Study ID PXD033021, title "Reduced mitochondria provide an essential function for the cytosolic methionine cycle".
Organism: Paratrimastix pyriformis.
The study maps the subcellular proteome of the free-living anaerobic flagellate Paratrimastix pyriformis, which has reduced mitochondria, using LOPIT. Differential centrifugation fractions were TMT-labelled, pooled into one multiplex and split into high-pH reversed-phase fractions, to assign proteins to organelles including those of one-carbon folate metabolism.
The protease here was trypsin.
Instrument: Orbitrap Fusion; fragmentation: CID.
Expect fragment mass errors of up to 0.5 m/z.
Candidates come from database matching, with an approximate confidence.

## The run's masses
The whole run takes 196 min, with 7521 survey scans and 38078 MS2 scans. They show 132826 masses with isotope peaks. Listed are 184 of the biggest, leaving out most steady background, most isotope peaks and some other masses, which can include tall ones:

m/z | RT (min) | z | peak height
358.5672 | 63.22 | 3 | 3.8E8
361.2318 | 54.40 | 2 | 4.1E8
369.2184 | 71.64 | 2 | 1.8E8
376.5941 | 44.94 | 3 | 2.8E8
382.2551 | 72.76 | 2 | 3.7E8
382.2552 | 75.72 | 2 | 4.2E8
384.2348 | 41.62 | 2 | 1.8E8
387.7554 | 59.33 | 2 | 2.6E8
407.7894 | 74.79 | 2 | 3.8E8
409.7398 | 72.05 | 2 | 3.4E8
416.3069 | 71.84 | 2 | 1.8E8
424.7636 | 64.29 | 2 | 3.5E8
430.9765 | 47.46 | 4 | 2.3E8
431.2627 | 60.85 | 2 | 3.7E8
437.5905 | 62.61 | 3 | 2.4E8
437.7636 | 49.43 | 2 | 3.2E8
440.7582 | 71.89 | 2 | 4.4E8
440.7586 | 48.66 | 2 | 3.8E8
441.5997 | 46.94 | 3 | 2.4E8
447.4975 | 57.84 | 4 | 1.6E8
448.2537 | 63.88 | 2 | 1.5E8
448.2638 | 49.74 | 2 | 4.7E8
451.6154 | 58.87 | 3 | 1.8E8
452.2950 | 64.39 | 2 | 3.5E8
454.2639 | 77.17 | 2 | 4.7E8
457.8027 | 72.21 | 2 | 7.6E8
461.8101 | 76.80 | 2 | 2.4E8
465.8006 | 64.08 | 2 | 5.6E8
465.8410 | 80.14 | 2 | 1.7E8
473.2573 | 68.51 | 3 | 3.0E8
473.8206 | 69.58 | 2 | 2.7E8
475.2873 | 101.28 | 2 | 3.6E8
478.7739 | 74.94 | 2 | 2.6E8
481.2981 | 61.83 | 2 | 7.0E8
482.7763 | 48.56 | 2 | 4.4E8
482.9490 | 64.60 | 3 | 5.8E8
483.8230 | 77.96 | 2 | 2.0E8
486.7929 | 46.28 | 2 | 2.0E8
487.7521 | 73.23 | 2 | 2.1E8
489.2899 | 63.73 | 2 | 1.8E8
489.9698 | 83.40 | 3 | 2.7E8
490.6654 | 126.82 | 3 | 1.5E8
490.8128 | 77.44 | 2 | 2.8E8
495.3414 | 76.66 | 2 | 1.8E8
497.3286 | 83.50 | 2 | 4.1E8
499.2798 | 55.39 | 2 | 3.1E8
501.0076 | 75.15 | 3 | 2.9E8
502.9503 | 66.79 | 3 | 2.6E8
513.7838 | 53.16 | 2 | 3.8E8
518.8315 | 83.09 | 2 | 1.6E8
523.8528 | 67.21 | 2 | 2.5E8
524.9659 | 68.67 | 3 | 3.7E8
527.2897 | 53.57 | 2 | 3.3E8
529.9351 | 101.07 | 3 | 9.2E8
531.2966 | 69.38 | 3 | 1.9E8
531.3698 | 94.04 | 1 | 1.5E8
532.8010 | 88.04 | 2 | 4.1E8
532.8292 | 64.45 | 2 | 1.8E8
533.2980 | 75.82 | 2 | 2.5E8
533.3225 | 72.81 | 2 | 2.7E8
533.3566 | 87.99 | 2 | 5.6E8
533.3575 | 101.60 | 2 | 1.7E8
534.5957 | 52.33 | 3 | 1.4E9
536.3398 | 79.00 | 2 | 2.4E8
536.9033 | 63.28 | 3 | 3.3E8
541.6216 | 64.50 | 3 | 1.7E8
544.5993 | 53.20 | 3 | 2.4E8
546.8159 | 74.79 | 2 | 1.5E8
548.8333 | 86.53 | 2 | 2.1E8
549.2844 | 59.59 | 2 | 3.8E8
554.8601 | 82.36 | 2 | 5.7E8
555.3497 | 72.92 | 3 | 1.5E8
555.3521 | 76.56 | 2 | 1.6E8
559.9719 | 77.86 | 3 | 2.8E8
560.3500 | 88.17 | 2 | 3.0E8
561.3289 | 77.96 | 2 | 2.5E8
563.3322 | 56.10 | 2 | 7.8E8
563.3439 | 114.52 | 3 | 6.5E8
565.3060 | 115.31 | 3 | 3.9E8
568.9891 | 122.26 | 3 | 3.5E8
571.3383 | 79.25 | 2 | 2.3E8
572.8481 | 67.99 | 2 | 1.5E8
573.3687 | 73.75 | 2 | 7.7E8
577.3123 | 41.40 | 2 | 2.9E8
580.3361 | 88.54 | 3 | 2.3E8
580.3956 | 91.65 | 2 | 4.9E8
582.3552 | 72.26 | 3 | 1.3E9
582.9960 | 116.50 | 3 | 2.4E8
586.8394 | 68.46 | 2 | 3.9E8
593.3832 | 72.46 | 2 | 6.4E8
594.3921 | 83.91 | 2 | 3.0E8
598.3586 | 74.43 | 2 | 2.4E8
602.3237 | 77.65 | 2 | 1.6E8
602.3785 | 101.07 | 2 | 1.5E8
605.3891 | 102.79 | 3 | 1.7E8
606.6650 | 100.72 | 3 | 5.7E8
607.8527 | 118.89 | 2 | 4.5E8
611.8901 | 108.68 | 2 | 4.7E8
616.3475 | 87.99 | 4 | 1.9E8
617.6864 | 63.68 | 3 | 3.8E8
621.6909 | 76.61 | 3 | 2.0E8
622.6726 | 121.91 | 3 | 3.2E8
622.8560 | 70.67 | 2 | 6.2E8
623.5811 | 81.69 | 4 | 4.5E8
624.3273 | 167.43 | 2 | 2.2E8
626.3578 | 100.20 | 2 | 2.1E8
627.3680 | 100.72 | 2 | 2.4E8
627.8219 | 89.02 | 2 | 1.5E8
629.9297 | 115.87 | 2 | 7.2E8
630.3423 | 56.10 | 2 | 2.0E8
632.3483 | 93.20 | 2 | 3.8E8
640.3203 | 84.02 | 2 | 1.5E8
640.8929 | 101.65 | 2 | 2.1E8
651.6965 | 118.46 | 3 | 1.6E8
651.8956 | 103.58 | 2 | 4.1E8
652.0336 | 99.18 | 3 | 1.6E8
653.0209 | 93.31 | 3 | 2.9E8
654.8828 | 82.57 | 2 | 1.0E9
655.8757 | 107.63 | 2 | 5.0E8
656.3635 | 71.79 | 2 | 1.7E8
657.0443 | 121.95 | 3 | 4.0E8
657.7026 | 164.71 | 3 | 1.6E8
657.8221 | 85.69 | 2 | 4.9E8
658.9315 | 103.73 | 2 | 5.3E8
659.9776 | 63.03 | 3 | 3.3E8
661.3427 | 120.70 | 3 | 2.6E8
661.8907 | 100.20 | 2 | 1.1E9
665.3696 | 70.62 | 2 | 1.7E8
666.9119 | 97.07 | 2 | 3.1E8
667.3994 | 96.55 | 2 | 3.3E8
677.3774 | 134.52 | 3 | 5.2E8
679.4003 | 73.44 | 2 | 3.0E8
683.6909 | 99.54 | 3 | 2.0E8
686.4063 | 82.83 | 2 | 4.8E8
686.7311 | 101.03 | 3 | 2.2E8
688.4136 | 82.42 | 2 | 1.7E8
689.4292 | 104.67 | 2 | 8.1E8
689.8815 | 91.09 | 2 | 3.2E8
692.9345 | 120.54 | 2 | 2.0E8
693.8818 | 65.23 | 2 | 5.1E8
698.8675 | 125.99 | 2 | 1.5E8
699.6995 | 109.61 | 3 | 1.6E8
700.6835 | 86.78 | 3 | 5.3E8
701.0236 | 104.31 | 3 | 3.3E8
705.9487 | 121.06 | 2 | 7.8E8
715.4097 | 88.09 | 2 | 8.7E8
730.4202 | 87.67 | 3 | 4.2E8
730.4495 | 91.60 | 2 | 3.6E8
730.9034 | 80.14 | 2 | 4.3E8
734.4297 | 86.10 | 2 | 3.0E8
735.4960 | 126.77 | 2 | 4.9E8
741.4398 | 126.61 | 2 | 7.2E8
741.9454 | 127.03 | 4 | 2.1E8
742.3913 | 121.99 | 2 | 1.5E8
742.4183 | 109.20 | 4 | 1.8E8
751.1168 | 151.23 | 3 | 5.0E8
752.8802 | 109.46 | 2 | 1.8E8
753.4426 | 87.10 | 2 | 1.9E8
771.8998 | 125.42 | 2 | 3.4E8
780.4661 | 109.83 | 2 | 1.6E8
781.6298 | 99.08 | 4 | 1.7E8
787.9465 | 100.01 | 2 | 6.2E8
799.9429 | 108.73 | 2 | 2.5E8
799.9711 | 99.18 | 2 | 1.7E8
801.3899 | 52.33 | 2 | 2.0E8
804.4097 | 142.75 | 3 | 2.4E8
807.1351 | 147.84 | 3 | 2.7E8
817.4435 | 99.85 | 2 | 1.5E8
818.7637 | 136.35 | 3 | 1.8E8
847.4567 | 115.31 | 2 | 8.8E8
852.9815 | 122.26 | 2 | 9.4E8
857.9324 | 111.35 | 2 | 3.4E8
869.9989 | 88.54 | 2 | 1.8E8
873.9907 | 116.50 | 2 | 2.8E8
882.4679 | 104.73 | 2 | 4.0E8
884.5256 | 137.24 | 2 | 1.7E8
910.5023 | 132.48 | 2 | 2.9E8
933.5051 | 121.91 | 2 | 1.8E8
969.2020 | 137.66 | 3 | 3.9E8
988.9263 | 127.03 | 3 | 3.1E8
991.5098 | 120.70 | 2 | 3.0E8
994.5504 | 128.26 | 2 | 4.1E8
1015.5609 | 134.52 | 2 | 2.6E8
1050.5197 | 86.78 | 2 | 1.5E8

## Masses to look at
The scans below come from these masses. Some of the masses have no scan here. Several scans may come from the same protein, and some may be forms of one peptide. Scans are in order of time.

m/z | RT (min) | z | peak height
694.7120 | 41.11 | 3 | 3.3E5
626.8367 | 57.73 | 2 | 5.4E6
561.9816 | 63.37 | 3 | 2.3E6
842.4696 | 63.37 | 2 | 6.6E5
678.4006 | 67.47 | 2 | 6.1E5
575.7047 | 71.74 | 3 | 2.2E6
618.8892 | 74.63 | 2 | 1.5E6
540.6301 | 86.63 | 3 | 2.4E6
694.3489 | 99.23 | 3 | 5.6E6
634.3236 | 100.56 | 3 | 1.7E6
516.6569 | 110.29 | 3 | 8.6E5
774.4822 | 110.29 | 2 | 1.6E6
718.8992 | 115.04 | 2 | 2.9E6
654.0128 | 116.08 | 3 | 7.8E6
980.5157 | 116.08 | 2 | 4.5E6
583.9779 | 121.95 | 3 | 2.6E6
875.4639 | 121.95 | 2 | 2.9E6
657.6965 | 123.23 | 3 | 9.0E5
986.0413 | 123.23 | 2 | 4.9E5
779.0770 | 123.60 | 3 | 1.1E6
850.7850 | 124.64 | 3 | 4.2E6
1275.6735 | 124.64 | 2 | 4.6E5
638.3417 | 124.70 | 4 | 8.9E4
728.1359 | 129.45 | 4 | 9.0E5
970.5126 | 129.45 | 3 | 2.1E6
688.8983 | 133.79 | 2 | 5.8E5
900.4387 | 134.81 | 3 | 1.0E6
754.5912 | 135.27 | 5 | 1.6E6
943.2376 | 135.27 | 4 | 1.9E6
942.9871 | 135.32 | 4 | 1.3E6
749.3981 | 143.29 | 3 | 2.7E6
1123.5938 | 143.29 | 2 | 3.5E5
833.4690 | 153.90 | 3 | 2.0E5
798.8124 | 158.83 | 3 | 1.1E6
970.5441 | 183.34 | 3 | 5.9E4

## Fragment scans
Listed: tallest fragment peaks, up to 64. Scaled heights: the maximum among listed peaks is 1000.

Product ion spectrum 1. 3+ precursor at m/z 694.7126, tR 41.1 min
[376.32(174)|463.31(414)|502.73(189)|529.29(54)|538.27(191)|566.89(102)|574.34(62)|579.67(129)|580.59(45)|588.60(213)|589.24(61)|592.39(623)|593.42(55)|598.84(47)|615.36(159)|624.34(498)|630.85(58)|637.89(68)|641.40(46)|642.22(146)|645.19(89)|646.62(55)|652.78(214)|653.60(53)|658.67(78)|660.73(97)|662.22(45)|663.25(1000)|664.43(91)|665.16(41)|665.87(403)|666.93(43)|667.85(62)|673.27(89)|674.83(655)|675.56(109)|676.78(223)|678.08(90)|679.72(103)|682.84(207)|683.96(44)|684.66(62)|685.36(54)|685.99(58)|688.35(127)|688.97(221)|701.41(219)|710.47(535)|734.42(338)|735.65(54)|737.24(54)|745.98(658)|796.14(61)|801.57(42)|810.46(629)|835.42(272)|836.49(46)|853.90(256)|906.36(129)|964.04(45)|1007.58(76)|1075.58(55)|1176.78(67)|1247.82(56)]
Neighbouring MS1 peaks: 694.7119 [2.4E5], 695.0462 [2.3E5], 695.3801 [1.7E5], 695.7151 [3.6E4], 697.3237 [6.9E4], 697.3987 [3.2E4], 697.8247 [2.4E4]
Interpretation: [TMT6plex]-RGSQGTSTATATAAESK[TMT6plex]
Conf.: almost certain
Next best: none close
Fragment annotation: 376.32: y1, 463.31: y2, 502.73: b8^2, 529.29: b9-H2O^2, 538.27: b9^2, 574.34: y3-H2O, 592.39: y3, 593.42: y3 isotope, 615.36: b11-H2O^2, 624.34: b11^2, 641.40: b4-NH3, 663.25: y4, 664.43: y4 isotope, 665.87: b12-H2O^2, 674.83: b12^2, 688.97: precursor-H2O^3, 701.41: b13-H2O^2, 710.47: b13^2, 734.42: y5, 745.98: b14^2, 810.46: b15^2, 835.42: y6, 836.49: y6 isotope, 853.90: b16^2, 906.36: y7, 1007.58: y8, 1075.58: b9

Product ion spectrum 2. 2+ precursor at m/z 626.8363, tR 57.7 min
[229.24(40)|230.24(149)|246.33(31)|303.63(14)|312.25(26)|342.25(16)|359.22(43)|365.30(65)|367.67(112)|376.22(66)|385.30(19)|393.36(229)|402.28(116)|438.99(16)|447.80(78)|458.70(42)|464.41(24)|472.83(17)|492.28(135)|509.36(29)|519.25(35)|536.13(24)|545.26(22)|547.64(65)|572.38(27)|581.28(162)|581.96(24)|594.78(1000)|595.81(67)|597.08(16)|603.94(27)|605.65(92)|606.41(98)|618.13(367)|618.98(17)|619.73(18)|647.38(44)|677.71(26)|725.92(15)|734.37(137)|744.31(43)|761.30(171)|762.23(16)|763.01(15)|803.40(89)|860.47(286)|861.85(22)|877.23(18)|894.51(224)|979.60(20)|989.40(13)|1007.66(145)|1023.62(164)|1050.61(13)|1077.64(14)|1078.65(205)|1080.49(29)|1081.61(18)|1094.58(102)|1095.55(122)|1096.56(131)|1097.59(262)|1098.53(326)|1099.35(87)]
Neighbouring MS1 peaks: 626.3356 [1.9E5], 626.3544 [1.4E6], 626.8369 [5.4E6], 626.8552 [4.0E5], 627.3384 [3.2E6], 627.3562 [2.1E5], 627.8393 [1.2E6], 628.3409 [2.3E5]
Interpretation: [TMT6plex]-YVNQC[Carbamidomethyl]IAR
Conf.: almost certain
Next best: none close
Fragment annotation: 229.24: y2-NH3, 246.33: y2, 359.22: y3, 365.30: a1, 393.36: b1, 464.41: a2, 492.28: b2, 519.25: y4, 606.41: b3, 618.13: precursor-H2O^2, 647.38: y5, 734.37: b4, 744.31: y6-NH3, 761.30: y6, 762.23: y6 isotope, 860.47: y7, 894.51: b5, 979.60: a6, 1007.66: b6, 1078.65: b7

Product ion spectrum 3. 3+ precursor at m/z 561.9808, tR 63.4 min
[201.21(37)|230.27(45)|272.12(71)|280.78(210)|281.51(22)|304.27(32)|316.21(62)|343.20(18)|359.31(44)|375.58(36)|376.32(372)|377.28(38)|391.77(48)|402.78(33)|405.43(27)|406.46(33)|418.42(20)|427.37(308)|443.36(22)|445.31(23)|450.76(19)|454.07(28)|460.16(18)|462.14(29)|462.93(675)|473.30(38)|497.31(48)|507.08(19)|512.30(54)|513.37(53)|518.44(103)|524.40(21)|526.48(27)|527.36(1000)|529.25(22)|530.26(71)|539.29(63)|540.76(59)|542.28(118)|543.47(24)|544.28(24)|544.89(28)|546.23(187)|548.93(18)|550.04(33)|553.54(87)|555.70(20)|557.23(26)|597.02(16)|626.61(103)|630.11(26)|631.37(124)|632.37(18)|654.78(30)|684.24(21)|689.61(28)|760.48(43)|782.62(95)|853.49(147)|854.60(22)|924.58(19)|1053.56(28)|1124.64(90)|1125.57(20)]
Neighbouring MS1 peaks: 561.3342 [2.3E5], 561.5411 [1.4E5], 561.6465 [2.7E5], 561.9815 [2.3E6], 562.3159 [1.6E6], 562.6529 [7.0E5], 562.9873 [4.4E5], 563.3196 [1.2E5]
Interpretation: [TMT6plex]-EPTPQAAEAPSK[TMT6plex]
Conf.: almost certain
Next best: none close
Fragment annotation: 280.78: y3^2, 376.32: y1, 377.28: y1 isotope, 427.37: b6^2, 445.31: y2-H2O, 462.93: b7^2, 518.44: b8-H2O^2, 527.36: b8^2, 529.25: a3, 539.29: b3-H2O, 542.28: y3-H2O, 557.23: b3, 631.37: y4, 632.37: y4 isotope, 760.48: y5, 782.62: b5, 853.49: b6, 854.60: b6 isotope, 924.58: b7, 1053.56: b8, 1124.64: b9, 1125.57: b9 isotope

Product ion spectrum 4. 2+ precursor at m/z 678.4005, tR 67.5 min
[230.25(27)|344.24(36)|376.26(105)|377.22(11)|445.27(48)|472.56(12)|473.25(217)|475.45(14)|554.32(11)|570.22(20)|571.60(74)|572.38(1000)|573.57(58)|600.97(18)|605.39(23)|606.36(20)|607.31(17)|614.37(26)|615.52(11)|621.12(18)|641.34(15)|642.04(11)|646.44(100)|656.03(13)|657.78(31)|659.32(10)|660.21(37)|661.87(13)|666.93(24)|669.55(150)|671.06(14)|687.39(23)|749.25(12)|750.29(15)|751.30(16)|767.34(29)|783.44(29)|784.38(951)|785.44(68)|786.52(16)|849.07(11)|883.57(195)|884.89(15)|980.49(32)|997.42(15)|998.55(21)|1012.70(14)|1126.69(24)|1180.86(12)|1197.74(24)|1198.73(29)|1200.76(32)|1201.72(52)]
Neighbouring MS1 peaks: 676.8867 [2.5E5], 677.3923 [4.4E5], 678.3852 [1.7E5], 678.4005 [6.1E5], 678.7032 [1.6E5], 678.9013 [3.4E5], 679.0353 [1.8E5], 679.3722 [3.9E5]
Interpretation: [TMT6plex]-NEPVDPVK[TMT6plex]
Conf.: almost certain
Next best: none close
Fragment annotation: 344.24: b1, 376.26: y1, 377.22: y1 isotope, 445.27: a2, 473.25: b2, 570.22: b3, 572.38: y3, 573.57: y3 isotope, 669.55: precursor-H2O^2, 687.39: y4, 767.34: b5-NH3, 784.38: b5, 785.44: b5 isotope, 883.57: y6, 980.49: b7

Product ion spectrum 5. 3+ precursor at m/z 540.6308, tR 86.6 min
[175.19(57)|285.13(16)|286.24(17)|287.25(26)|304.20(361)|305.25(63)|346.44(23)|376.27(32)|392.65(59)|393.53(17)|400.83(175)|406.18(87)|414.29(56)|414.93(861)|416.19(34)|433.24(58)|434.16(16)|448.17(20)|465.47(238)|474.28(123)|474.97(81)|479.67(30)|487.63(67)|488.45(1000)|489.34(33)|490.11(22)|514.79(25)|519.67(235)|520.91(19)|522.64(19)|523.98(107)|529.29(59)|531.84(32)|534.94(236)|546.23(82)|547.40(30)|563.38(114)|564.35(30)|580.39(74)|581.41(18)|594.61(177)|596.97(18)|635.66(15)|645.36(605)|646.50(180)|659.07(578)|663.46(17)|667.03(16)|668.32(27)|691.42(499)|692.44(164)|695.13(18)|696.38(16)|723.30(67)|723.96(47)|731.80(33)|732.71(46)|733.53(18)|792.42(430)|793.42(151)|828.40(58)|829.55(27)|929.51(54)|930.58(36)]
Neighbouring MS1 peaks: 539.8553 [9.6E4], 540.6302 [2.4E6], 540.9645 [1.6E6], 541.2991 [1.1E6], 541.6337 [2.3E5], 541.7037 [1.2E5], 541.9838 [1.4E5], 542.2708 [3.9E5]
Interpretation: [TMT6plex]-GLYQHFVLEER
Conf.: almost certain
Next best: none close
Fragment annotation: 175.19: y1, 287.25: b1, 304.20: y2, 406.18: b5-NH3^2 or b5-H2O^2, 414.93: b5^2, 416.19: y3-NH3, 433.24: y3, 434.16: y3 isotope, 465.47: y7^2, 488.45: b6^2, 534.94: precursor-H2O^3, 546.23: y4, 547.40: y4 isotope, 563.38: b3, 564.35: b3 isotope, 594.61: b8^2, 645.36: y5, 646.50: y5 isotope, 659.07: b9^2, 691.42: b4, 692.44: b4 isotope, 723.30: b10^2, 792.42: y6, 793.42: y6 isotope, 828.40: b5, 829.55: b5 isotope, 929.51: y7, 930.58: y7 isotope

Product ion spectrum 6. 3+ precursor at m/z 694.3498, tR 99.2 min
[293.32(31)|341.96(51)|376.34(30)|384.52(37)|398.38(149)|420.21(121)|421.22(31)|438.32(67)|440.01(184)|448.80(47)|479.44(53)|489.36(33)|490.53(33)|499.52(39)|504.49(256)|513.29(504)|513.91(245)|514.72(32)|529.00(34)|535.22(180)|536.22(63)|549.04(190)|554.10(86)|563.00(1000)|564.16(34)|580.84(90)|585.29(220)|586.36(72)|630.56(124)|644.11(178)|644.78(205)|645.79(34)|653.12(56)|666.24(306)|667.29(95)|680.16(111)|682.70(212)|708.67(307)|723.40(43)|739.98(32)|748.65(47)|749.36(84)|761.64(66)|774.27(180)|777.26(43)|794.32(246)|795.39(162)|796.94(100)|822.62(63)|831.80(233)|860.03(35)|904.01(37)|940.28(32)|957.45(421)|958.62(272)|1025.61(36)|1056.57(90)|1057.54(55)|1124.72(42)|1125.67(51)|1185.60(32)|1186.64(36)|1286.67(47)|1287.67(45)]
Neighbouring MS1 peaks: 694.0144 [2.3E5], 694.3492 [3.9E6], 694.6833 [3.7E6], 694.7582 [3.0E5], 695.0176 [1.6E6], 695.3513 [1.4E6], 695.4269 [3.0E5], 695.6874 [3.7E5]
Interpretation: [TMT6plex]-AHFPLTEVYQMDGSTR
Conf.: almost certain
Next best: none close
Fragment annotation: 293.32: b3^2, 398.38: b5^2, 420.21: y4, 421.22: y4 isotope, 438.32: b2, 448.80: b6^2, 513.29: b7^2, 535.22: y5, 536.22: y5 isotope, 563.00: b8^2, 585.29: b3, 586.36: b3 isotope, 644.78: b9^2, 666.24: y6, 667.29: y6 isotope, 708.67: b10^2, 749.36: y13^2, 774.27: b11^2, 777.26: y7-NH3, 794.32: y7, 831.80: b12^2, 860.03: b13^2, 957.45: y8, 958.62: y8 isotope, 1025.61: b7, 1056.57: y9, 1057.54: y9 isotope, 1124.72: b8, 1185.60: y10, 1286.67: y11

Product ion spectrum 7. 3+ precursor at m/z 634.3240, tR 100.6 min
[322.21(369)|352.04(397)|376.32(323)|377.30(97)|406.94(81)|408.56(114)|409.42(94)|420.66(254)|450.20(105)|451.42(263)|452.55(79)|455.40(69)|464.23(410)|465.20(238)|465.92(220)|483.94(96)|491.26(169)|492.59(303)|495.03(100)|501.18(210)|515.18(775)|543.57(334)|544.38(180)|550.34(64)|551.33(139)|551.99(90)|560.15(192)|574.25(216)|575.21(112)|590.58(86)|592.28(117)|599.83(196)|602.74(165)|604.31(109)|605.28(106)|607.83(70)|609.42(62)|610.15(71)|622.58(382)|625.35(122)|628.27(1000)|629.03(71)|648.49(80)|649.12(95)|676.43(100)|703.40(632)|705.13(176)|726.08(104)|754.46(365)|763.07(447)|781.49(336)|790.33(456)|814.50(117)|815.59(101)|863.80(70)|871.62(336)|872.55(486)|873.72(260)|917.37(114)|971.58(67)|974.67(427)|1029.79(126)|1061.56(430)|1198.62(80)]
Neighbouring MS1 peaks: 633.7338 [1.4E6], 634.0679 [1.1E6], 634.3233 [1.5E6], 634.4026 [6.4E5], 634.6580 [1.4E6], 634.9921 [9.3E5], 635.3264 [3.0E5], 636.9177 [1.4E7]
Interpretation: [TMT6plex]-LTMQHSGYGFVEFR
Conf.: almost certain
Next best: none close
Fragment annotation: 322.21: y2, 451.42: y3, 452.55: y3 isotope, 464.23: b6^2, 483.94: b7-H2O^2, 492.59: b7^2, 550.34: y4, 574.25: b8^2, 599.83: y10^2, 602.74: b9^2, 676.43: b10^2, 703.40: b4, 726.08: b11^2, 754.46: y6, 781.49: b12-H2O^2, 790.33: b12^2, 863.80: b13^2, 917.37: y7, 974.67: y8, 1061.56: y9, 1198.62: y10

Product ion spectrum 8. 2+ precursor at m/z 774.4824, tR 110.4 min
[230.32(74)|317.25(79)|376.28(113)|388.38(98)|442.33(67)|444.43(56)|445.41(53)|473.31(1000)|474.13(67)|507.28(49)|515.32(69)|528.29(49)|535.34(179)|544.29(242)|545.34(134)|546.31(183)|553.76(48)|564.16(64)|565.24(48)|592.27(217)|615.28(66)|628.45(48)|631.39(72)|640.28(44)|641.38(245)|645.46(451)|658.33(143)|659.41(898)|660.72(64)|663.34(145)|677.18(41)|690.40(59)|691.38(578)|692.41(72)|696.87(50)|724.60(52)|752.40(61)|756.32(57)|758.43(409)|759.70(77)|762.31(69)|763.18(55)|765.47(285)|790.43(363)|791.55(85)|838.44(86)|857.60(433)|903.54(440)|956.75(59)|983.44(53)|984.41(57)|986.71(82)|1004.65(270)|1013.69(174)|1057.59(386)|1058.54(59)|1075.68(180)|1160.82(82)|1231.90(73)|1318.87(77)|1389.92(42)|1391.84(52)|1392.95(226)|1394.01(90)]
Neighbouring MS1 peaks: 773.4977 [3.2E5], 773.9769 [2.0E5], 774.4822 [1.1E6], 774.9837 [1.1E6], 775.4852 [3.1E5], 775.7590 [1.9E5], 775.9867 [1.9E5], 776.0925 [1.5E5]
Interpretation: [TMT6plex]-SAFGVVITAPK[TMT6plex]
Conf.: almost certain
Next best: none close
Fragment annotation: 317.25: b1, 376.28: y1, 388.38: b2, 473.31: y2, 474.13: y2 isotope, 507.28: a3, 535.34: b3, 544.29: y3, 592.27: b4, 628.45: y4-NH3, 645.46: y4, 663.34: a5, 691.38: b5, 692.41: b5 isotope, 758.43: y5, 765.47: precursor-H2O^2, 790.43: b6, 791.55: b6 isotope, 857.60: y6, 903.54: b7, 956.75: y7, 986.71: b8-H2O, 1004.65: b8, 1013.69: y8, 1057.59: b9-H2O, 1058.54: b9-H2O isotope, 1075.68: b9, 1160.82: y9, 1231.90: y10

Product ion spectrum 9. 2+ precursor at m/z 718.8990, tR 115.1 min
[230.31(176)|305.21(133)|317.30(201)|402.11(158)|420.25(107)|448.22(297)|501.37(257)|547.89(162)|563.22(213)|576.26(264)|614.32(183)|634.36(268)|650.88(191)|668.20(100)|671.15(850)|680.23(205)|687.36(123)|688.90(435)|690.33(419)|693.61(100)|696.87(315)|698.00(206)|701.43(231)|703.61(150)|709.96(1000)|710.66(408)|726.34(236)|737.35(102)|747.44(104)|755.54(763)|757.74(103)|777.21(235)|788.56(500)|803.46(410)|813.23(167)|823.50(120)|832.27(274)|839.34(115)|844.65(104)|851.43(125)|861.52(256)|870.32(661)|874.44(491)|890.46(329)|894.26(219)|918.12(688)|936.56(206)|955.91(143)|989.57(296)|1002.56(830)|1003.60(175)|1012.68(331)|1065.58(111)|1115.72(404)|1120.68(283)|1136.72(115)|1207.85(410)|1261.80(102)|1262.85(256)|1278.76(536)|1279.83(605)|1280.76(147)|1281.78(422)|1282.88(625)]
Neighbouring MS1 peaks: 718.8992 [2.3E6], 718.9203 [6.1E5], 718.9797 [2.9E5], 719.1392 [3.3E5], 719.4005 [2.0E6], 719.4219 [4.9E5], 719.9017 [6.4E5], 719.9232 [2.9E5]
Interpretation: [TMT6plex]-SMQNLAQIFR
Conf.: almost certain
Next best: none close
Fragment annotation: 305.21: y2-NH3, 317.30: b1, 420.25: a2, 448.22: b2, 563.22: y4, 576.26: b3, 634.36: y5, 690.33: b4, 709.96: precursor-H2O^2, 747.44: y6, 803.46: b5, 861.52: y7, 874.44: b6, 989.57: y8, 1002.56: b7, 1003.60: b7 isotope, 1115.72: b8, 1120.68: y9, 1262.85: b9

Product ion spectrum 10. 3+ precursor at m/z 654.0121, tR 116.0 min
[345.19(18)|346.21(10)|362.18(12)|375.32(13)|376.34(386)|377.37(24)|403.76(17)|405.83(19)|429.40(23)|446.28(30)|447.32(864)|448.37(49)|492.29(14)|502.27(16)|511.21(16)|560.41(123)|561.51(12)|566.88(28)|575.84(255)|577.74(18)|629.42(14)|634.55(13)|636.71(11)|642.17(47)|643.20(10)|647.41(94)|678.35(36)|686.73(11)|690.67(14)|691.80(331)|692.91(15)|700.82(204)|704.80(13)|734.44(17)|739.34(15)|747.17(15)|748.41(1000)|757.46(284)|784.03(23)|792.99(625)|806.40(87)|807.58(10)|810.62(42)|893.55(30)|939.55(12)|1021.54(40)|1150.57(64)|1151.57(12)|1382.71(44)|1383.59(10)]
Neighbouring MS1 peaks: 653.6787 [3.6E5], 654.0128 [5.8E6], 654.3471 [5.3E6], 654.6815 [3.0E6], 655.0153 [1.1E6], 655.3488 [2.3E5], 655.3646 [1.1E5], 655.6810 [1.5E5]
Interpretation: [TMT6plex]-DFWQSQEYSLAK[TMT6plex]
Conf.: almost certain
Next best: none close
Fragment annotation: 376.34: y1, 377.37: y1 isotope, 429.40: y2-H2O, 447.32: y2, 448.37: y2 isotope, 560.41: y3, 561.51: y3 isotope, 566.88: b7-H2O^2, 575.84: b7^2, 642.17: y9^2, 647.41: y4, 678.35: b3, 691.80: b9-H2O^2, 700.82: b9^2, 748.41: b10-H2O^2, 757.46: b10^2, 784.03: b11-H2O^2, 792.99: b11^2, 806.40: b4, 807.58: b4 isotope, 810.62: y5, 893.55: b5, 939.55: y6, 1021.54: b6, 1150.57: b7, 1151.57: b7 isotope, 1382.71: b9-H2O

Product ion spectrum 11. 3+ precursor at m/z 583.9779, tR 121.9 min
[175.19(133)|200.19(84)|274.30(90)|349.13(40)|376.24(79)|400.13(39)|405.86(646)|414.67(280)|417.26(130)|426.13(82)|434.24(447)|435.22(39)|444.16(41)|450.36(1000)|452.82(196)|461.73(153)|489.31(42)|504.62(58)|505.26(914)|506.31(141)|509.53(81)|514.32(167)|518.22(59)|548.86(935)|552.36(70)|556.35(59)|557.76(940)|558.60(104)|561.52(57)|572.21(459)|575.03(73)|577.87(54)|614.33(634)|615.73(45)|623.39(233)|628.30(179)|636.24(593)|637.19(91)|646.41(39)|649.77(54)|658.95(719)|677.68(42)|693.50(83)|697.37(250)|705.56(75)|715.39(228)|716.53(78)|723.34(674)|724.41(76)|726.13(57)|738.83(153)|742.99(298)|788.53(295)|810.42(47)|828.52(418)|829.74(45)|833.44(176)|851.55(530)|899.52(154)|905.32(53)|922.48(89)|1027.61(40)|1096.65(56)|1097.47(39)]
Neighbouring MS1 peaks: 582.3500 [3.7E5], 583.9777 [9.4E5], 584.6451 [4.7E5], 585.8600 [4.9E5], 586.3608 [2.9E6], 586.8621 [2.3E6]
Interpretation: [TMT6plex]-IDGISIAQSMAC[Carbamidomethyl]VR
Conf.: almost certain
Next best: none close
Fragment annotation: 175.19: y1, 274.30: y2, 417.26: y7-H2O^2 or y3-NH3, 426.13: y7^2, 434.24: y3, 435.22: y3 isotope, 450.36: b7^2, 452.82: y8-H2O^2, 461.73: y8^2, 505.26: y4, 506.31: y4 isotope, 514.32: b8^2, 518.22: y9^2, 548.86: b9-H2O^2, 557.76: b9^2, 614.33: b10-H2O^2, 623.39: b10^2, 628.30: b4, 636.24: y5, 637.19: y5 isotope, 658.95: b11^2, 697.37: b5-H2O, 715.39: b5, 716.53: b5 isotope, 723.34: y6, 724.41: y6 isotope, 738.83: b12^2, 788.53: b13^2, 810.42: b6-H2O, 828.52: b6, 851.55: y7, 899.52: b7, 922.48: y8, 1027.61: b8, 1096.65: b9-H2O, 1097.47: b9-H2O isotope

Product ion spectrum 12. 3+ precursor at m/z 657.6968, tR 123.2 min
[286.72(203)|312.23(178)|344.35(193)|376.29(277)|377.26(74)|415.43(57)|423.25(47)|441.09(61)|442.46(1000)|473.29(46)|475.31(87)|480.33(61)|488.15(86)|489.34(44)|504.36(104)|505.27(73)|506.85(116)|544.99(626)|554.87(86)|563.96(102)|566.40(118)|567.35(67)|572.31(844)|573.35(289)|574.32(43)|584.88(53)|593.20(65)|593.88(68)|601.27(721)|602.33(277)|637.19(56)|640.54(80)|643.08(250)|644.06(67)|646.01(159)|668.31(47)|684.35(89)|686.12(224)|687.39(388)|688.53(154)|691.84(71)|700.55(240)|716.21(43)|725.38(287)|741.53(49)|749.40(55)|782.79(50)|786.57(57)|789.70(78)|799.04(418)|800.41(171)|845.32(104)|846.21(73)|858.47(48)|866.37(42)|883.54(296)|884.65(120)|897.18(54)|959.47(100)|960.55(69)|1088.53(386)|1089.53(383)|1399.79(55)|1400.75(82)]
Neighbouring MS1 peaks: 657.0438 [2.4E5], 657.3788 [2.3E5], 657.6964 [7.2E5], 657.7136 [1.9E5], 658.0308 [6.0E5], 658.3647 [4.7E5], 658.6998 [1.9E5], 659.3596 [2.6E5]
Compared with scan 4, this peptide measures about 615.28 Da heavier. Shared peaks include that scan's y1, y3, y4 and y6. Moved by the same mass: scan 4's b1 to 959.47 (b6 here), b2 to 1088.53 (b7 here), b5 to 1399.79 (b10 here).
Interpretation: [TMT6plex]-NAWPFNEPVDPVK[TMT6plex]
Conf.: almost certain
Next best: none close
Fragment annotation: 286.72: y3^2, 344.35: y4^2 or b1, 376.29: y1, 377.26: y1 isotope, 442.46: y6^2, 475.31: y2, 480.33: b6^2, 506.85: y7^2, 544.99: b7^2, 554.87: y8-H2O^2, 563.96: y8^2, 572.31: y3, 593.20: b8^2, 601.27: b3, 602.33: b3 isotope, 643.08: b9^2, 686.12: y10^2, 687.39: y4, 688.53: y4 isotope, 700.55: b10^2, 786.57: y5, 845.32: b5, 846.21: b5 isotope, 883.54: y6, 884.65: y6 isotope, 959.47: b6, 960.55: b6 isotope, 1088.53: b7, 1399.79: b10

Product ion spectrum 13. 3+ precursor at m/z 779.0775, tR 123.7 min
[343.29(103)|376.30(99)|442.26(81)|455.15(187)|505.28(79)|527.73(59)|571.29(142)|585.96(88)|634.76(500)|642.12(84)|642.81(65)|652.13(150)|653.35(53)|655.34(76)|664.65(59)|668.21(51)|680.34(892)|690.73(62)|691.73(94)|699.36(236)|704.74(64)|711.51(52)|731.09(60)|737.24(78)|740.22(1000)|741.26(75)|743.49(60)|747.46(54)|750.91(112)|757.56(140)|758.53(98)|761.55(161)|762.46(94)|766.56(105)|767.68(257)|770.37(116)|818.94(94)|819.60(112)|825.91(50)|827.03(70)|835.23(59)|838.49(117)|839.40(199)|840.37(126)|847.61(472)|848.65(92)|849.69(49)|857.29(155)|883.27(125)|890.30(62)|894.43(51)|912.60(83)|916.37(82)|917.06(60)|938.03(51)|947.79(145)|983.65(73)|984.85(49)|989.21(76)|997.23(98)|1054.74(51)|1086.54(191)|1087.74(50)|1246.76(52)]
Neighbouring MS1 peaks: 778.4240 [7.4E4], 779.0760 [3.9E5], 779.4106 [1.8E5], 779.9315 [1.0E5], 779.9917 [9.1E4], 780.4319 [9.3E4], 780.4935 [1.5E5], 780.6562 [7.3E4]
Interpretation: [Acetyl]-ASAAVEAGSAPIRPTFDFEK[TMT6plex]
Conf.: almost certain
Next best: none close
Fragment annotation: 343.29: b4, 376.30: y1, 442.26: b5, 505.28: y2, 571.29: b6, 634.76: y8^2, 652.13: b14-H2O^2 or y3, 691.73: y9^2, 699.36: b8, 711.51: b15^2, 740.22: y10^2, 766.56: y11-H2O^2, 767.68: y4, 818.94: y12^2, 838.49: y13-H2O^2, 847.61: y13^2, 857.29: b10, 883.27: y14^2, 916.37: b18^2, 947.79: y15^2, 997.23: y16^2

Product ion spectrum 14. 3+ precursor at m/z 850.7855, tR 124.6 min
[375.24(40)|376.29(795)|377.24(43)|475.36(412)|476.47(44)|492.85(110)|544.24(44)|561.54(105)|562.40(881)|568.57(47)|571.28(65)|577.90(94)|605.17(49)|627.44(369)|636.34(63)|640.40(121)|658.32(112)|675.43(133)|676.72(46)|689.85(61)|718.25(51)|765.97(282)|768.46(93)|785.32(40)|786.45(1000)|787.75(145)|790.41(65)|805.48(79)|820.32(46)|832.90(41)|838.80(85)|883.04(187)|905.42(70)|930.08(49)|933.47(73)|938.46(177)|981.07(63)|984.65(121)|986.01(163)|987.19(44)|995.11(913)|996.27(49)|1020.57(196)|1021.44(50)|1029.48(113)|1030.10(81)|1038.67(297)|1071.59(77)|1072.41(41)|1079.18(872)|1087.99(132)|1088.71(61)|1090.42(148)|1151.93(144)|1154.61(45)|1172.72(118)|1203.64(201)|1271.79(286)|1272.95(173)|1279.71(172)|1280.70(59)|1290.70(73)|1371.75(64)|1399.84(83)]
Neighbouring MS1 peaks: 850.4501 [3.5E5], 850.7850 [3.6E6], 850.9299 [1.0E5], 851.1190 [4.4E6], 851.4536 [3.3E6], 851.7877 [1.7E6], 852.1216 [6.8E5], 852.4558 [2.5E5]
Interpretation: [TMT6plex]-IDLSQPTSTVQMDDDISVK[TMT6plex]
Conf.: almost certain
Next best: none close
Fragment annotation: 376.29: y1, 377.24: y1 isotope, 475.36: y2, 476.47: y2 isotope, 492.85: b7^2, 562.40: y3, 571.28: b3, 577.90: b9-H2O^2, 627.44: b10-H2O^2, 636.34: b10^2, 640.40: y9^2 or b4-H2O, 658.32: b4, 675.43: y4, 689.85: y10^2, 765.97: b12^2, 768.46: b5-H2O, 786.45: b5, 790.41: y5, 883.04: y14^2, 905.42: y6, 984.65: b7, 986.01: b16-H2O^2, 995.11: b16^2, 1020.57: y7, 1021.44: y7 isotope, 1029.48: b17-H2O^2, 1038.67: b17^2, 1071.59: b8, 1072.41: b8 isotope, 1079.18: b18-H2O^2, 1087.99: b18^2, 1154.61: b9-H2O, 1172.72: b9, 1271.79: b10, 1272.95: b10 isotope, 1279.71: y9, 1280.70: y9 isotope, 1399.84: b11

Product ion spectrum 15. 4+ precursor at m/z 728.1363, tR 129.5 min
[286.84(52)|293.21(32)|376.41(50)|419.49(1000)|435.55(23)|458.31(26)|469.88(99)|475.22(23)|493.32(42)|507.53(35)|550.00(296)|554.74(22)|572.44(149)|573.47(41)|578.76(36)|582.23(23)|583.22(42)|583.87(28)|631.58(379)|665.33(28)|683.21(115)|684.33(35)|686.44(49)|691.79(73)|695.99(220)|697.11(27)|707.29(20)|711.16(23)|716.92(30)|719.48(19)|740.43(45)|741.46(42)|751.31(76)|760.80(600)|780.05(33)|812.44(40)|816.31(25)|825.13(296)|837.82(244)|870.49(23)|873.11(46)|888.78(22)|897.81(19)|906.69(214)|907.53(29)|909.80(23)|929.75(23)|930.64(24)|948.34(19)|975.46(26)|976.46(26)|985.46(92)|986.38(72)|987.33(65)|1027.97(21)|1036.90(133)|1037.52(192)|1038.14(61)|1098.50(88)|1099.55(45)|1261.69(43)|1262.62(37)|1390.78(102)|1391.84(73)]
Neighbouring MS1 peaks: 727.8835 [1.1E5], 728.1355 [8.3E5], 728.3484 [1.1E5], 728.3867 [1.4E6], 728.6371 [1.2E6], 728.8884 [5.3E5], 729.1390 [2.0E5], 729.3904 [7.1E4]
Interpretation: [TMT6plex]-VEPDAEDLYEPDAAGGLTPPAPVK[TMT6plex]
Conf.: almost certain
Next best: none close
Fragment annotation: 286.84: y3^2, 376.41: y1, 419.49: y6^2, 458.31: b2, 469.88: y7^2, 550.00: b8^2, 572.44: y3, 573.47: y3 isotope, 631.58: b9^2, 695.99: b10^2, 740.43: y5, 760.80: y14^2, 825.13: y15^2, 837.82: b13^2 or y6, 870.49: b6, 873.11: b14^2, 906.69: y16^2, 985.46: b7, 986.38: b7 isotope, 1036.90: b18^2, 1098.50: b8, 1099.55: b8 isotope, 1261.69: b9, 1262.62: b9 isotope, 1390.78: b10, 1391.84: b10 isotope

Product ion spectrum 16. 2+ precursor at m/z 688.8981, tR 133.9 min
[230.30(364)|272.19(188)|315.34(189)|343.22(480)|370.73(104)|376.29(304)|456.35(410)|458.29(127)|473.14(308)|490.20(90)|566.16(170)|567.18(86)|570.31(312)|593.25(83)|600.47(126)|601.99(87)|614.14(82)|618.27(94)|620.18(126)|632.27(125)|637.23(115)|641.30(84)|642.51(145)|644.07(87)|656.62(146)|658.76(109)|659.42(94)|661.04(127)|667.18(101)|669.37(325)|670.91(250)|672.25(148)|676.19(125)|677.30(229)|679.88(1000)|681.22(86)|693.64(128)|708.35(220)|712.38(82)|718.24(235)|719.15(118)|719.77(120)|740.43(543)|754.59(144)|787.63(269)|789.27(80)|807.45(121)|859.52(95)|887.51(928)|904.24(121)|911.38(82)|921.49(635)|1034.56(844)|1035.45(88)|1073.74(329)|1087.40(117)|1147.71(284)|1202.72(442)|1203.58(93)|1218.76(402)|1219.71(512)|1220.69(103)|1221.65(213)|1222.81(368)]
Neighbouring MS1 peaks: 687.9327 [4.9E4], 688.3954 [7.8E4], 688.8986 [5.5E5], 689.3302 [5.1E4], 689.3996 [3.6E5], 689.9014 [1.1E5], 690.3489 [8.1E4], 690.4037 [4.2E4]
Interpretation: [TMT6plex]-LINVAFWER
Conf.: almost certain
Next best: none close
Fragment annotation: 315.34: a1, 343.22: b1, 456.35: b2, 490.20: y3, 570.31: b3, 637.23: y4, 669.37: b4, 679.88: precursor-H2O^2, 708.35: y5, 740.43: b5, 807.45: y6, 859.52: a6, 887.51: b6, 921.49: y7, 1034.56: y8, 1035.45: y8 isotope, 1073.74: b7, 1202.72: b8, 1203.58: b8 isotope

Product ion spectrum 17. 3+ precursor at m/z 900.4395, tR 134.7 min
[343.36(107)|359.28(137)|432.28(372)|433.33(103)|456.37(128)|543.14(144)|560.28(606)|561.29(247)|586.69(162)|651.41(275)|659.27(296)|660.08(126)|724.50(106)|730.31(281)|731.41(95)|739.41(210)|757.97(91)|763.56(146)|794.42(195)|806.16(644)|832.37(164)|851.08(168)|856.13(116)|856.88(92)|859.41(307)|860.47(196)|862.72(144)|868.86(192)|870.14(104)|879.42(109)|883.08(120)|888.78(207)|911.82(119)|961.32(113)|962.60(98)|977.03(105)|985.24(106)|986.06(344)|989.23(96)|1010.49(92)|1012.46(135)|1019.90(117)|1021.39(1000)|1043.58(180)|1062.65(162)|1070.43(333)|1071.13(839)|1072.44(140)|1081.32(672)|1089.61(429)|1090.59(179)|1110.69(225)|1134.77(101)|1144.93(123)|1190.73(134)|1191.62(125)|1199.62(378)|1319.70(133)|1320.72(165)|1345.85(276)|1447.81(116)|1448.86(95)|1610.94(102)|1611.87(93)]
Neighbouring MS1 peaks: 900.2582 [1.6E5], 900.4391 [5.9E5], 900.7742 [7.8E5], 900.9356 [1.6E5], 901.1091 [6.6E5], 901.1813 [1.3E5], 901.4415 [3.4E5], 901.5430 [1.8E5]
Interpretation: [TMT6plex]-IDFNLEQTEQYTEEAVQEQR
Conf.: almost certain
Next best: none close
Fragment annotation: 343.36: b1, 432.28: y3, 433.33: y3 isotope, 560.28: y4, 561.29: y4 isotope, 659.27: y5, 660.08: y5 isotope, 724.50: b10^2, 730.31: y6, 731.41: y6 isotope, 806.16: y13^2 or b11^2, 832.37: b5, 859.41: y7, 860.47: y7 isotope, 870.14: y14^2, 1021.39: b15^2, 1070.43: b16^2, 1072.44: y9-NH3 or b7-NH3, 1089.61: y9 or b7, 1134.77: b17^2, 1190.73: b8, 1191.62: b8 isotope, 1319.70: b9, 1447.81: b10, 1448.86: b10 isotope, 1610.94: b11 or y13

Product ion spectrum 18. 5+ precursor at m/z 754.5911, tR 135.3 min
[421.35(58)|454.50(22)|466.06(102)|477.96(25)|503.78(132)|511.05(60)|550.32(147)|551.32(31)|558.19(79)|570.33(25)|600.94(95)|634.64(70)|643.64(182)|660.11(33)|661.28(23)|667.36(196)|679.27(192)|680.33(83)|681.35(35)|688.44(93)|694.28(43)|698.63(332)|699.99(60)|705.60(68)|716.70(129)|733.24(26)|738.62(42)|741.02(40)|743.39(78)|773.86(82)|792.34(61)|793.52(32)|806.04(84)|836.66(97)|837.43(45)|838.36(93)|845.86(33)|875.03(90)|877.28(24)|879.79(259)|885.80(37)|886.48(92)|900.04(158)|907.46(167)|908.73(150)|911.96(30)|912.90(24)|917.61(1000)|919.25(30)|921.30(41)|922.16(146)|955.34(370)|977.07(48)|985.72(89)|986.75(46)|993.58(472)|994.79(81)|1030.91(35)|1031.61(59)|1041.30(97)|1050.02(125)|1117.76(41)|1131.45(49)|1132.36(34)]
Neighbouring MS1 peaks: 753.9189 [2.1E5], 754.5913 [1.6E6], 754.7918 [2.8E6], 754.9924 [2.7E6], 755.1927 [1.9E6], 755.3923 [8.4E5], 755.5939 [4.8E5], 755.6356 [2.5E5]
Interpretation: [TMT6plex]-HK[TMT6plex]DDLAEQLYQQADVNHDGLIDLEEFVR
Conf.: almost certain
Next best: none close
Fragment annotation: 421.35: y3, 550.32: y4, 551.32: y4 isotope, 679.27: y5, 680.33: y5 isotope, 698.63: b8^2, 836.66: b10^2, 879.79: b19^3, 907.46: y7, 917.61: b20^3, 985.72: y17^2, 993.58: b22^3

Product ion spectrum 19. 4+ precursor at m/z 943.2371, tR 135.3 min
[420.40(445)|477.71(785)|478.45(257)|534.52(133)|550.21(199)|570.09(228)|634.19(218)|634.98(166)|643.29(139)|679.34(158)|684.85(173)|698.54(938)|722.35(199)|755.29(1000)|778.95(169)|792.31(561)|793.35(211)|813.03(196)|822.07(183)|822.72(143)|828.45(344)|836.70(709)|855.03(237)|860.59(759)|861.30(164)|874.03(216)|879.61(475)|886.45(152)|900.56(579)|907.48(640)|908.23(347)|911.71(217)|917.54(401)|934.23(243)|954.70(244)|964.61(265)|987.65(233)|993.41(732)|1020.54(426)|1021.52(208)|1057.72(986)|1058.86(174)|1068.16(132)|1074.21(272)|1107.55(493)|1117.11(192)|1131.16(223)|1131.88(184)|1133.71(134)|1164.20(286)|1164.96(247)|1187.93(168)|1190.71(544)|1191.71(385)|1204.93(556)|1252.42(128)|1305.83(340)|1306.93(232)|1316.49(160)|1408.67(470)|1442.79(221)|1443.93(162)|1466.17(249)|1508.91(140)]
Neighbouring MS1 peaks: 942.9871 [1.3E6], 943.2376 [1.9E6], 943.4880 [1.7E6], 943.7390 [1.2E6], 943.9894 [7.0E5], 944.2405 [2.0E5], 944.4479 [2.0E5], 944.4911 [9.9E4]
Interpretation: [TMT6plex]-HK[TMT6plex]DDLAEQLYQQADVNHDGLIDLEEFVR isolated at M+1
Conf.: highly likely
Next best: none close
Fragment annotation: 420.40: b3^2, 477.71: b4^2, 534.52: b5^2, 550.21: y4, 570.09: b6^2, 679.34: y5, 698.54: b8^2, 755.29: b9^2, 778.95: y13^2, 792.31: y6 or y20^3, 828.45: y14^2, 836.70: b10^2, 860.59: b18^3, 879.61: b19^3, 900.56: b11^2, 907.48: y7, 917.54: b20^3, 954.70: b4, 964.61: b12^2, 993.41: b22^3, 1020.54: y8, 1021.52: y8 isotope, 1057.72: b14^2, 1074.21: b24^3, 1107.55: b15^2, 1117.11: b25^3, 1131.16: y19^2, 1133.71: y9, 1164.20: b16^2, 1187.93: y20^2, 1190.71: y10, 1191.71: y10 isotope, 1305.83: y11, 1306.93: y11 isotope, 1316.49: y22^2, 1408.67: y24^2, 1442.79: y12, 1443.93: y12 isotope, 1466.17: y25^2, 1508.91: b9

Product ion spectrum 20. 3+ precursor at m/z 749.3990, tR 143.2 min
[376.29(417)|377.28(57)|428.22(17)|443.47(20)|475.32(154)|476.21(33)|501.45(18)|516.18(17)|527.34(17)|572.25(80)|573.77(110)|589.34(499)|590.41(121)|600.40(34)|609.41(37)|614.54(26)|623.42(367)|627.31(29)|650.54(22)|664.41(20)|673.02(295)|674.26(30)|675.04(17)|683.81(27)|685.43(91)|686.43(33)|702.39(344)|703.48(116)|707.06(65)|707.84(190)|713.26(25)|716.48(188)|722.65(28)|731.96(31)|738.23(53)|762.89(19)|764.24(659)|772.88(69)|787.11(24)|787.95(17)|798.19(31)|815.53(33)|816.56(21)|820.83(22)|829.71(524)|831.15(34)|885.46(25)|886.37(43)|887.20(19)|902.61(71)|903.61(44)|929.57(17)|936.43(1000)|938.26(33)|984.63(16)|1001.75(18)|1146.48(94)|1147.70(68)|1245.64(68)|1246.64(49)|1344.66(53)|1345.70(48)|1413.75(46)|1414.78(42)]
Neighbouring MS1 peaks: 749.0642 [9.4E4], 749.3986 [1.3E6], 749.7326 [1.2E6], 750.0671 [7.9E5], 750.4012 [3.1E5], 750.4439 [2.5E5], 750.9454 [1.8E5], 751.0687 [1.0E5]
Interpretation: [TMT6plex]-YSFC[Carbamidomethyl]EDDVVSLINVK[TMT6plex]
Conf.: almost certain
Next best: none close
Fragment annotation: 376.29: y1, 377.28: y1 isotope, 475.32: y2, 476.21: y2 isotope, 573.77: b7^2, 589.34: y3, 590.41: y3 isotope, 609.41: b3-H2O, 623.42: b8^2, 627.31: b3, 673.02: b9^2, 685.43: y4-NH3, 686.43: y4-NH3 isotope, 702.39: y4, 703.48: y4 isotope, 716.48: b10^2, 764.24: b11-H2O^2, 772.88: b11^2, 815.53: y5, 816.56: y5 isotope, 829.71: b12^2, 886.37: b13^2, 902.61: y6, 903.61: y6 isotope, 936.43: b14^2, 1001.75: y7, 1146.48: b7, 1245.64: b8, 1246.64: b8 isotope, 1344.66: b9, 1345.70: b9 isotope

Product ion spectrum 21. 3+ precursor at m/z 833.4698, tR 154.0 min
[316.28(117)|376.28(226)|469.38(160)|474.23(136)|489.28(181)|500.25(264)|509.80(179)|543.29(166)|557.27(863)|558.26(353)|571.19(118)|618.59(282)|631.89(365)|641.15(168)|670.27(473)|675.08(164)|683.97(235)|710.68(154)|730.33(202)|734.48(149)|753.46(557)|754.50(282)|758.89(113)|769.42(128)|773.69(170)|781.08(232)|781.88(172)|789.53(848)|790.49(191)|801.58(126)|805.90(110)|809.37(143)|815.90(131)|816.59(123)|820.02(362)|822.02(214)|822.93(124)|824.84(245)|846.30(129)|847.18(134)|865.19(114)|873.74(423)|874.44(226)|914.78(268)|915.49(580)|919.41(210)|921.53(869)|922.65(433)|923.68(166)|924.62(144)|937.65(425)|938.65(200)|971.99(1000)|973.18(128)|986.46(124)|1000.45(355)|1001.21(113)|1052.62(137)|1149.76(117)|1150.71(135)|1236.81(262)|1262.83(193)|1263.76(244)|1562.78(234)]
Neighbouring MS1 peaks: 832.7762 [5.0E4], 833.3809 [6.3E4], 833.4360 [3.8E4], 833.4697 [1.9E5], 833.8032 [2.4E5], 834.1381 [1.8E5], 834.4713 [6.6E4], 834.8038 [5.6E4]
Interpretation: [TMT6plex]-LAEPLPAPMSPLDPAVLGPVER
Conf.: almost certain
Next best: none close
Fragment annotation: 469.38: y9^2, 500.25: y4, 543.29: b3, 557.27: y5, 558.26: y5 isotope, 631.89: y12^2, 670.27: y6, 753.46: b5, 754.50: b5 isotope, 769.42: y7, 789.53: y15^2, 815.90: y16-H2O^2, 824.84: y16^2, 873.74: y17^2, 915.49: b16^2, 921.53: b7, 922.65: b7 isotope, 937.65: y9, 938.65: y9 isotope, 971.99: b17^2, 1000.45: b18^2, 1052.62: y10, 1149.76: b9, 1262.83: y12

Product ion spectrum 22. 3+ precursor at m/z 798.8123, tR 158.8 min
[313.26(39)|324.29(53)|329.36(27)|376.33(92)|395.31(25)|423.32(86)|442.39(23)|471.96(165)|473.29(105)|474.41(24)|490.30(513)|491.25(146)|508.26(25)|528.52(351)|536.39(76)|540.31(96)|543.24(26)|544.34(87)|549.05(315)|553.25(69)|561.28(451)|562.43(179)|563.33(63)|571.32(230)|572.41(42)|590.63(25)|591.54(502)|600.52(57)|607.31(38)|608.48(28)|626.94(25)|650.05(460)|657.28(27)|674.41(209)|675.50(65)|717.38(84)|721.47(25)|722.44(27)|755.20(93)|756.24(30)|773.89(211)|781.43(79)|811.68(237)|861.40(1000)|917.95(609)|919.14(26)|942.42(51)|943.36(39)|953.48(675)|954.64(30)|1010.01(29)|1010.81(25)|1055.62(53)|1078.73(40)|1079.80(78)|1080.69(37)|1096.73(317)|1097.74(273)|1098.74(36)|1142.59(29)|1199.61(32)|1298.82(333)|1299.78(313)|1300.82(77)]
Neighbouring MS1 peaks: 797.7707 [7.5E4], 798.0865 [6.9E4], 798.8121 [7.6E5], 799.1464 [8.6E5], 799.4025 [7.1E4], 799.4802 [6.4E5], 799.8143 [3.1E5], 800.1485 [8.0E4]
Interpretation: [TMT6plex]-VIC[Carbamidomethyl]DPQLSGVPLLVLANK[TMT6plex]
Conf.: almost certain
Next best: none close
Fragment annotation: 329.36: b1, 376.33: y1, 442.39: b2, 471.96: b6^2, 473.29: y2-NH3, 474.41: y2-NH3 isotope, 490.30: y2, 491.25: y2 isotope, 528.52: b7^2, 544.34: y3-NH3, 549.05: y8^2, 561.28: y3, 562.43: y3 isotope, 591.54: b9-H2O^2, 600.52: b9^2, 626.94: y10^2, 650.05: b10^2, 674.41: y4, 675.50: y4 isotope, 717.38: b4, 755.20: b12^2, 811.68: b13^2, 861.40: b14^2, 917.95: b15^2, 942.42: b6, 953.48: b16^2, 1010.01: b17^2, 1055.62: b7, 1078.73: y8-H2O, 1079.80: y8-NH3, 1080.69: y8-NH3 isotope, 1096.73: y8, 1097.74: y8 isotope, 1142.59: b8, 1199.61: b9, 1298.82: b10, 1299.78: b10 isotope

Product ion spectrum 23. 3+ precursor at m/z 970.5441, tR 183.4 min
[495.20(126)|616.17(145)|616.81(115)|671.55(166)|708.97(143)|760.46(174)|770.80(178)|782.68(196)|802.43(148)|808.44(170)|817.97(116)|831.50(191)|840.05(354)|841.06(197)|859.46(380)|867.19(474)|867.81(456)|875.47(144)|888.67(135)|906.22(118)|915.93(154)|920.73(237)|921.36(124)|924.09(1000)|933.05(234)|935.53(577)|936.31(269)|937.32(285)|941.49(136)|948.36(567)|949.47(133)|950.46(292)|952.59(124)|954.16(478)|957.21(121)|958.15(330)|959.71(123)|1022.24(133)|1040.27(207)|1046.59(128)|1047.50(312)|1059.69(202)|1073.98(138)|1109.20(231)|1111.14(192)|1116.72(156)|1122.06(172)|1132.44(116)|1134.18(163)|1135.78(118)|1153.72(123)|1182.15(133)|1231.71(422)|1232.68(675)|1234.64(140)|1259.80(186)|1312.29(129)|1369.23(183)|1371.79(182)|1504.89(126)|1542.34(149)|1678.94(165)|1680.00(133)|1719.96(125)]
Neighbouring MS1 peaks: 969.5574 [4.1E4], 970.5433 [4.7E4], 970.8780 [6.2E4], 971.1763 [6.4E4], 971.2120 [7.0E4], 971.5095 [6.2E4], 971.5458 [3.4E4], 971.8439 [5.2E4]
Interpretation: [TMT6plex]-ITNIMWSGVPVLPLLSAGATDGQALR
Conf.: highly likely
Next best: none close
Fragment annotation: 671.55: b4, 760.46: y7, 802.43: b5, 831.50: y8, 840.05: y17^2, 867.19: b14-H2O^2, 888.67: y9, 933.05: b15^2, 941.49: y10-H2O, 959.71: y10, 1040.27: b18^2, 1046.59: y11, 1132.44: b8, 1231.71: b9, 1678.94: y17, 1680.00: y17 isotope

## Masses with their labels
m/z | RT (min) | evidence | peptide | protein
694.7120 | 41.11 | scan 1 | [TMT6plex]-RGSQGTSTATATAAESK[TMT6plex] | Syntaxin 16 (A0ABQ8UCJ2)
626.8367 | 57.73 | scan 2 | [TMT6plex]-YVNQC[Carbamidomethyl]IAR | RING3 protein (A0ABQ8UEW8)
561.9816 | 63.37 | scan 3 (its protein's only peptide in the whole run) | [TMT6plex]-EPTPQAAEAPSK[TMT6plex] | Uncharacterized protein (A0ABQ8UWQ8) (rests on one peptide)
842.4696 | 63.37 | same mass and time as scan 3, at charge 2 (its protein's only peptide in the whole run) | [TMT6plex]-EPTPQAAEAPSK[TMT6plex] | Uncharacterized protein (A0ABQ8UWQ8) (rests on one peptide)
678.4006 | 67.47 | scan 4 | [TMT6plex]-NEPVDPVK[TMT6plex] | RING3 protein (A0ABQ8UEW8)
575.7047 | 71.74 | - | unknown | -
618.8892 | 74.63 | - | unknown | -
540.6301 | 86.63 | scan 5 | [TMT6plex]-GLYQHFVLEER | CAAX prenyl protease (A0ABQ8UZI0)
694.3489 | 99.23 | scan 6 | [TMT6plex]-AHFPLTEVYQMDGSTR | CAAX prenyl protease (A0ABQ8UZI0)
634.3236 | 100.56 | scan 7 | [TMT6plex]-LTMQHSGYGFVEFR | Splicing factor 3B subunit 4 (A0ABQ8UNE3)
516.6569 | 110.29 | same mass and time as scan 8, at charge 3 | [TMT6plex]-SAFGVVITAPK[TMT6plex] | Splicing factor 3B subunit 4 (A0ABQ8UNE3)
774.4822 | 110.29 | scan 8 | [TMT6plex]-SAFGVVITAPK[TMT6plex] | Splicing factor 3B subunit 4 (A0ABQ8UNE3)
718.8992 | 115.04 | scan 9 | [TMT6plex]-SMQNLAQIFR | Syntaxin 16 (A0ABQ8UCJ2)
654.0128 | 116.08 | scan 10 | [TMT6plex]-DFWQSQEYSLAK[TMT6plex] | CAAX prenyl protease (A0ABQ8UZI0)
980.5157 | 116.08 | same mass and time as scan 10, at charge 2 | [TMT6plex]-DFWQSQEYSLAK[TMT6plex] | CAAX prenyl protease (A0ABQ8UZI0)
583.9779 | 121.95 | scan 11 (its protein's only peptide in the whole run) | [TMT6plex]-IDGISIAQSMAC[Carbamidomethyl]VR | peptidylprolyl isomerase (A0ABQ8UD62) (rests on one peptide)
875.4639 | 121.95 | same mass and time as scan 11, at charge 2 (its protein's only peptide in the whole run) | [TMT6plex]-IDGISIAQSMAC[Carbamidomethyl]VR | peptidylprolyl isomerase (A0ABQ8UD62) (rests on one peptide)
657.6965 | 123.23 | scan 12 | [TMT6plex]-NAWPFNEPVDPVK[TMT6plex] | RING3 protein (A0ABQ8UEW8)
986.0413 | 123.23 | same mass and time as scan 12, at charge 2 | [TMT6plex]-NAWPFNEPVDPVK[TMT6plex] | RING3 protein (A0ABQ8UEW8)
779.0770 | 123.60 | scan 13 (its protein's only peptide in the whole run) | [Acetyl]-ASAAVEAGSAPIRPTFDFEK[TMT6plex] | Geranylgeranyl transferase type-1 subunit beta (A0ABQ8ULS1) (rests on one peptide)
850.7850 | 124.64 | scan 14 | [TMT6plex]-IDLSQPTSTVQMDDDISVK[TMT6plex] | EF-hand domain-containing protein (A0ABQ8UCX7)
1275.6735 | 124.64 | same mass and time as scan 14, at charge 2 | [TMT6plex]-IDLSQPTSTVQMDDDISVK[TMT6plex] | EF-hand domain-containing protein (A0ABQ8UCX7)
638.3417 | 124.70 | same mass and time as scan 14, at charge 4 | [TMT6plex]-IDLSQPTSTVQMDDDISVK[TMT6plex] | EF-hand domain-containing protein (A0ABQ8UCX7)
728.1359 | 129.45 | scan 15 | [TMT6plex]-VEPDAEDLYEPDAAGGLTPPAPVK[TMT6plex] | Cation-chloride cotransporter (A0ABQ8U6Q1)
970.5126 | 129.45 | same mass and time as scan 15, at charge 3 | [TMT6plex]-VEPDAEDLYEPDAAGGLTPPAPVK[TMT6plex] | Cation-chloride cotransporter (A0ABQ8U6Q1)
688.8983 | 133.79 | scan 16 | [TMT6plex]-LINVAFWER | Cation-chloride cotransporter (A0ABQ8U6Q1)
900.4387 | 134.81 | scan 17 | [TMT6plex]-IDFNLEQTEQYTEEAVQEQR | Syntaxin 16 (A0ABQ8UCJ2)
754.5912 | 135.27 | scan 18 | [TMT6plex]-HK[TMT6plex]DDLAEQLYQQADVNHDGLIDLEEFVR | EF-hand domain-containing protein (A0ABQ8UCX7)
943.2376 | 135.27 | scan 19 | [TMT6plex]-HK[TMT6plex]DDLAEQLYQQADVNHDGLIDLEEFVR isolated at M+1 | EF-hand domain-containing protein (A0ABQ8UCX7)
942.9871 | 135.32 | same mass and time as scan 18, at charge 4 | [TMT6plex]-HK[TMT6plex]DDLAEQLYQQADVNHDGLIDLEEFVR | EF-hand domain-containing protein (A0ABQ8UCX7)
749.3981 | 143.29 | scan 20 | [TMT6plex]-YSFC[Carbamidomethyl]EDDVVSLINVK[TMT6plex] | Syntaxin 16 (A0ABQ8UCJ2)
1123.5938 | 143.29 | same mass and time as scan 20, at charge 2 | [TMT6plex]-YSFC[Carbamidomethyl]EDDVVSLINVK[TMT6plex] | Syntaxin 16 (A0ABQ8UCJ2)
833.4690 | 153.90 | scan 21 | [TMT6plex]-LAEPLPAPMSPLDPAVLGPVER | Peptidase M20 (A0ABQ8U6D6)
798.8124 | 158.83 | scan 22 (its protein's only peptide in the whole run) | [TMT6plex]-VIC[Carbamidomethyl]DPQLSGVPLLVLANK[TMT6plex] | ADP-ribosylation factor (A0ABQ8U7B7) (rests on one peptide)
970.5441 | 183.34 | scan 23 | [TMT6plex]-ITNIMWSGVPVLPLLSAGATDGQALR | Peptidase M20 (A0ABQ8U6D6)

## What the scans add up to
- Scans 1, 9, 17 and 20: 4 peptides of Syntaxin 16 (PAPYR_8240, A0ABQ8UCJ2). These scans cover residues 124-140, 224-238, 528-537 and 553-572 of its 611 residues.
- Scans 2, 4 and 12: 3 peptides of RING3 protein (PAPYR_8062, A0ABQ8UEW8). These scans cover residues 51-63 and 268-275 of its 533 residues.
- Scans 5, 6 and 10: 3 peptides of CAAX prenyl protease (PAPYR_438, A0ABQ8UZI0). These scans cover residues 61-72, 140-150 and 243-258 of its 467 residues.
- Scans 7 and 8: 2 peptides of Splicing factor 3B subunit 4 (PAPYR_4059, A0ABQ8UNE3). These scans cover residues 47-60 and 119-129 of its 307 residues.
- Scans 14, 18 and 19: 2 peptides of EF-hand domain-containing protein (PAPYR_7501, A0ABQ8UCX7). These scans cover residues 102-129 and 139-157 of its 180 residues.
- Scans 15 and 16: 2 peptides of Cation-chloride cotransporter (PAPYR_11835, A0ABQ8U6Q1). These scans cover residues 58-66 and 405-428 of its 1168 residues.
- Scans 21 and 23: 2 peptides of Peptidase M20 (PAPYR_10266, A0ABQ8U6D6). These scans cover residues 167-214 of its 269 residues.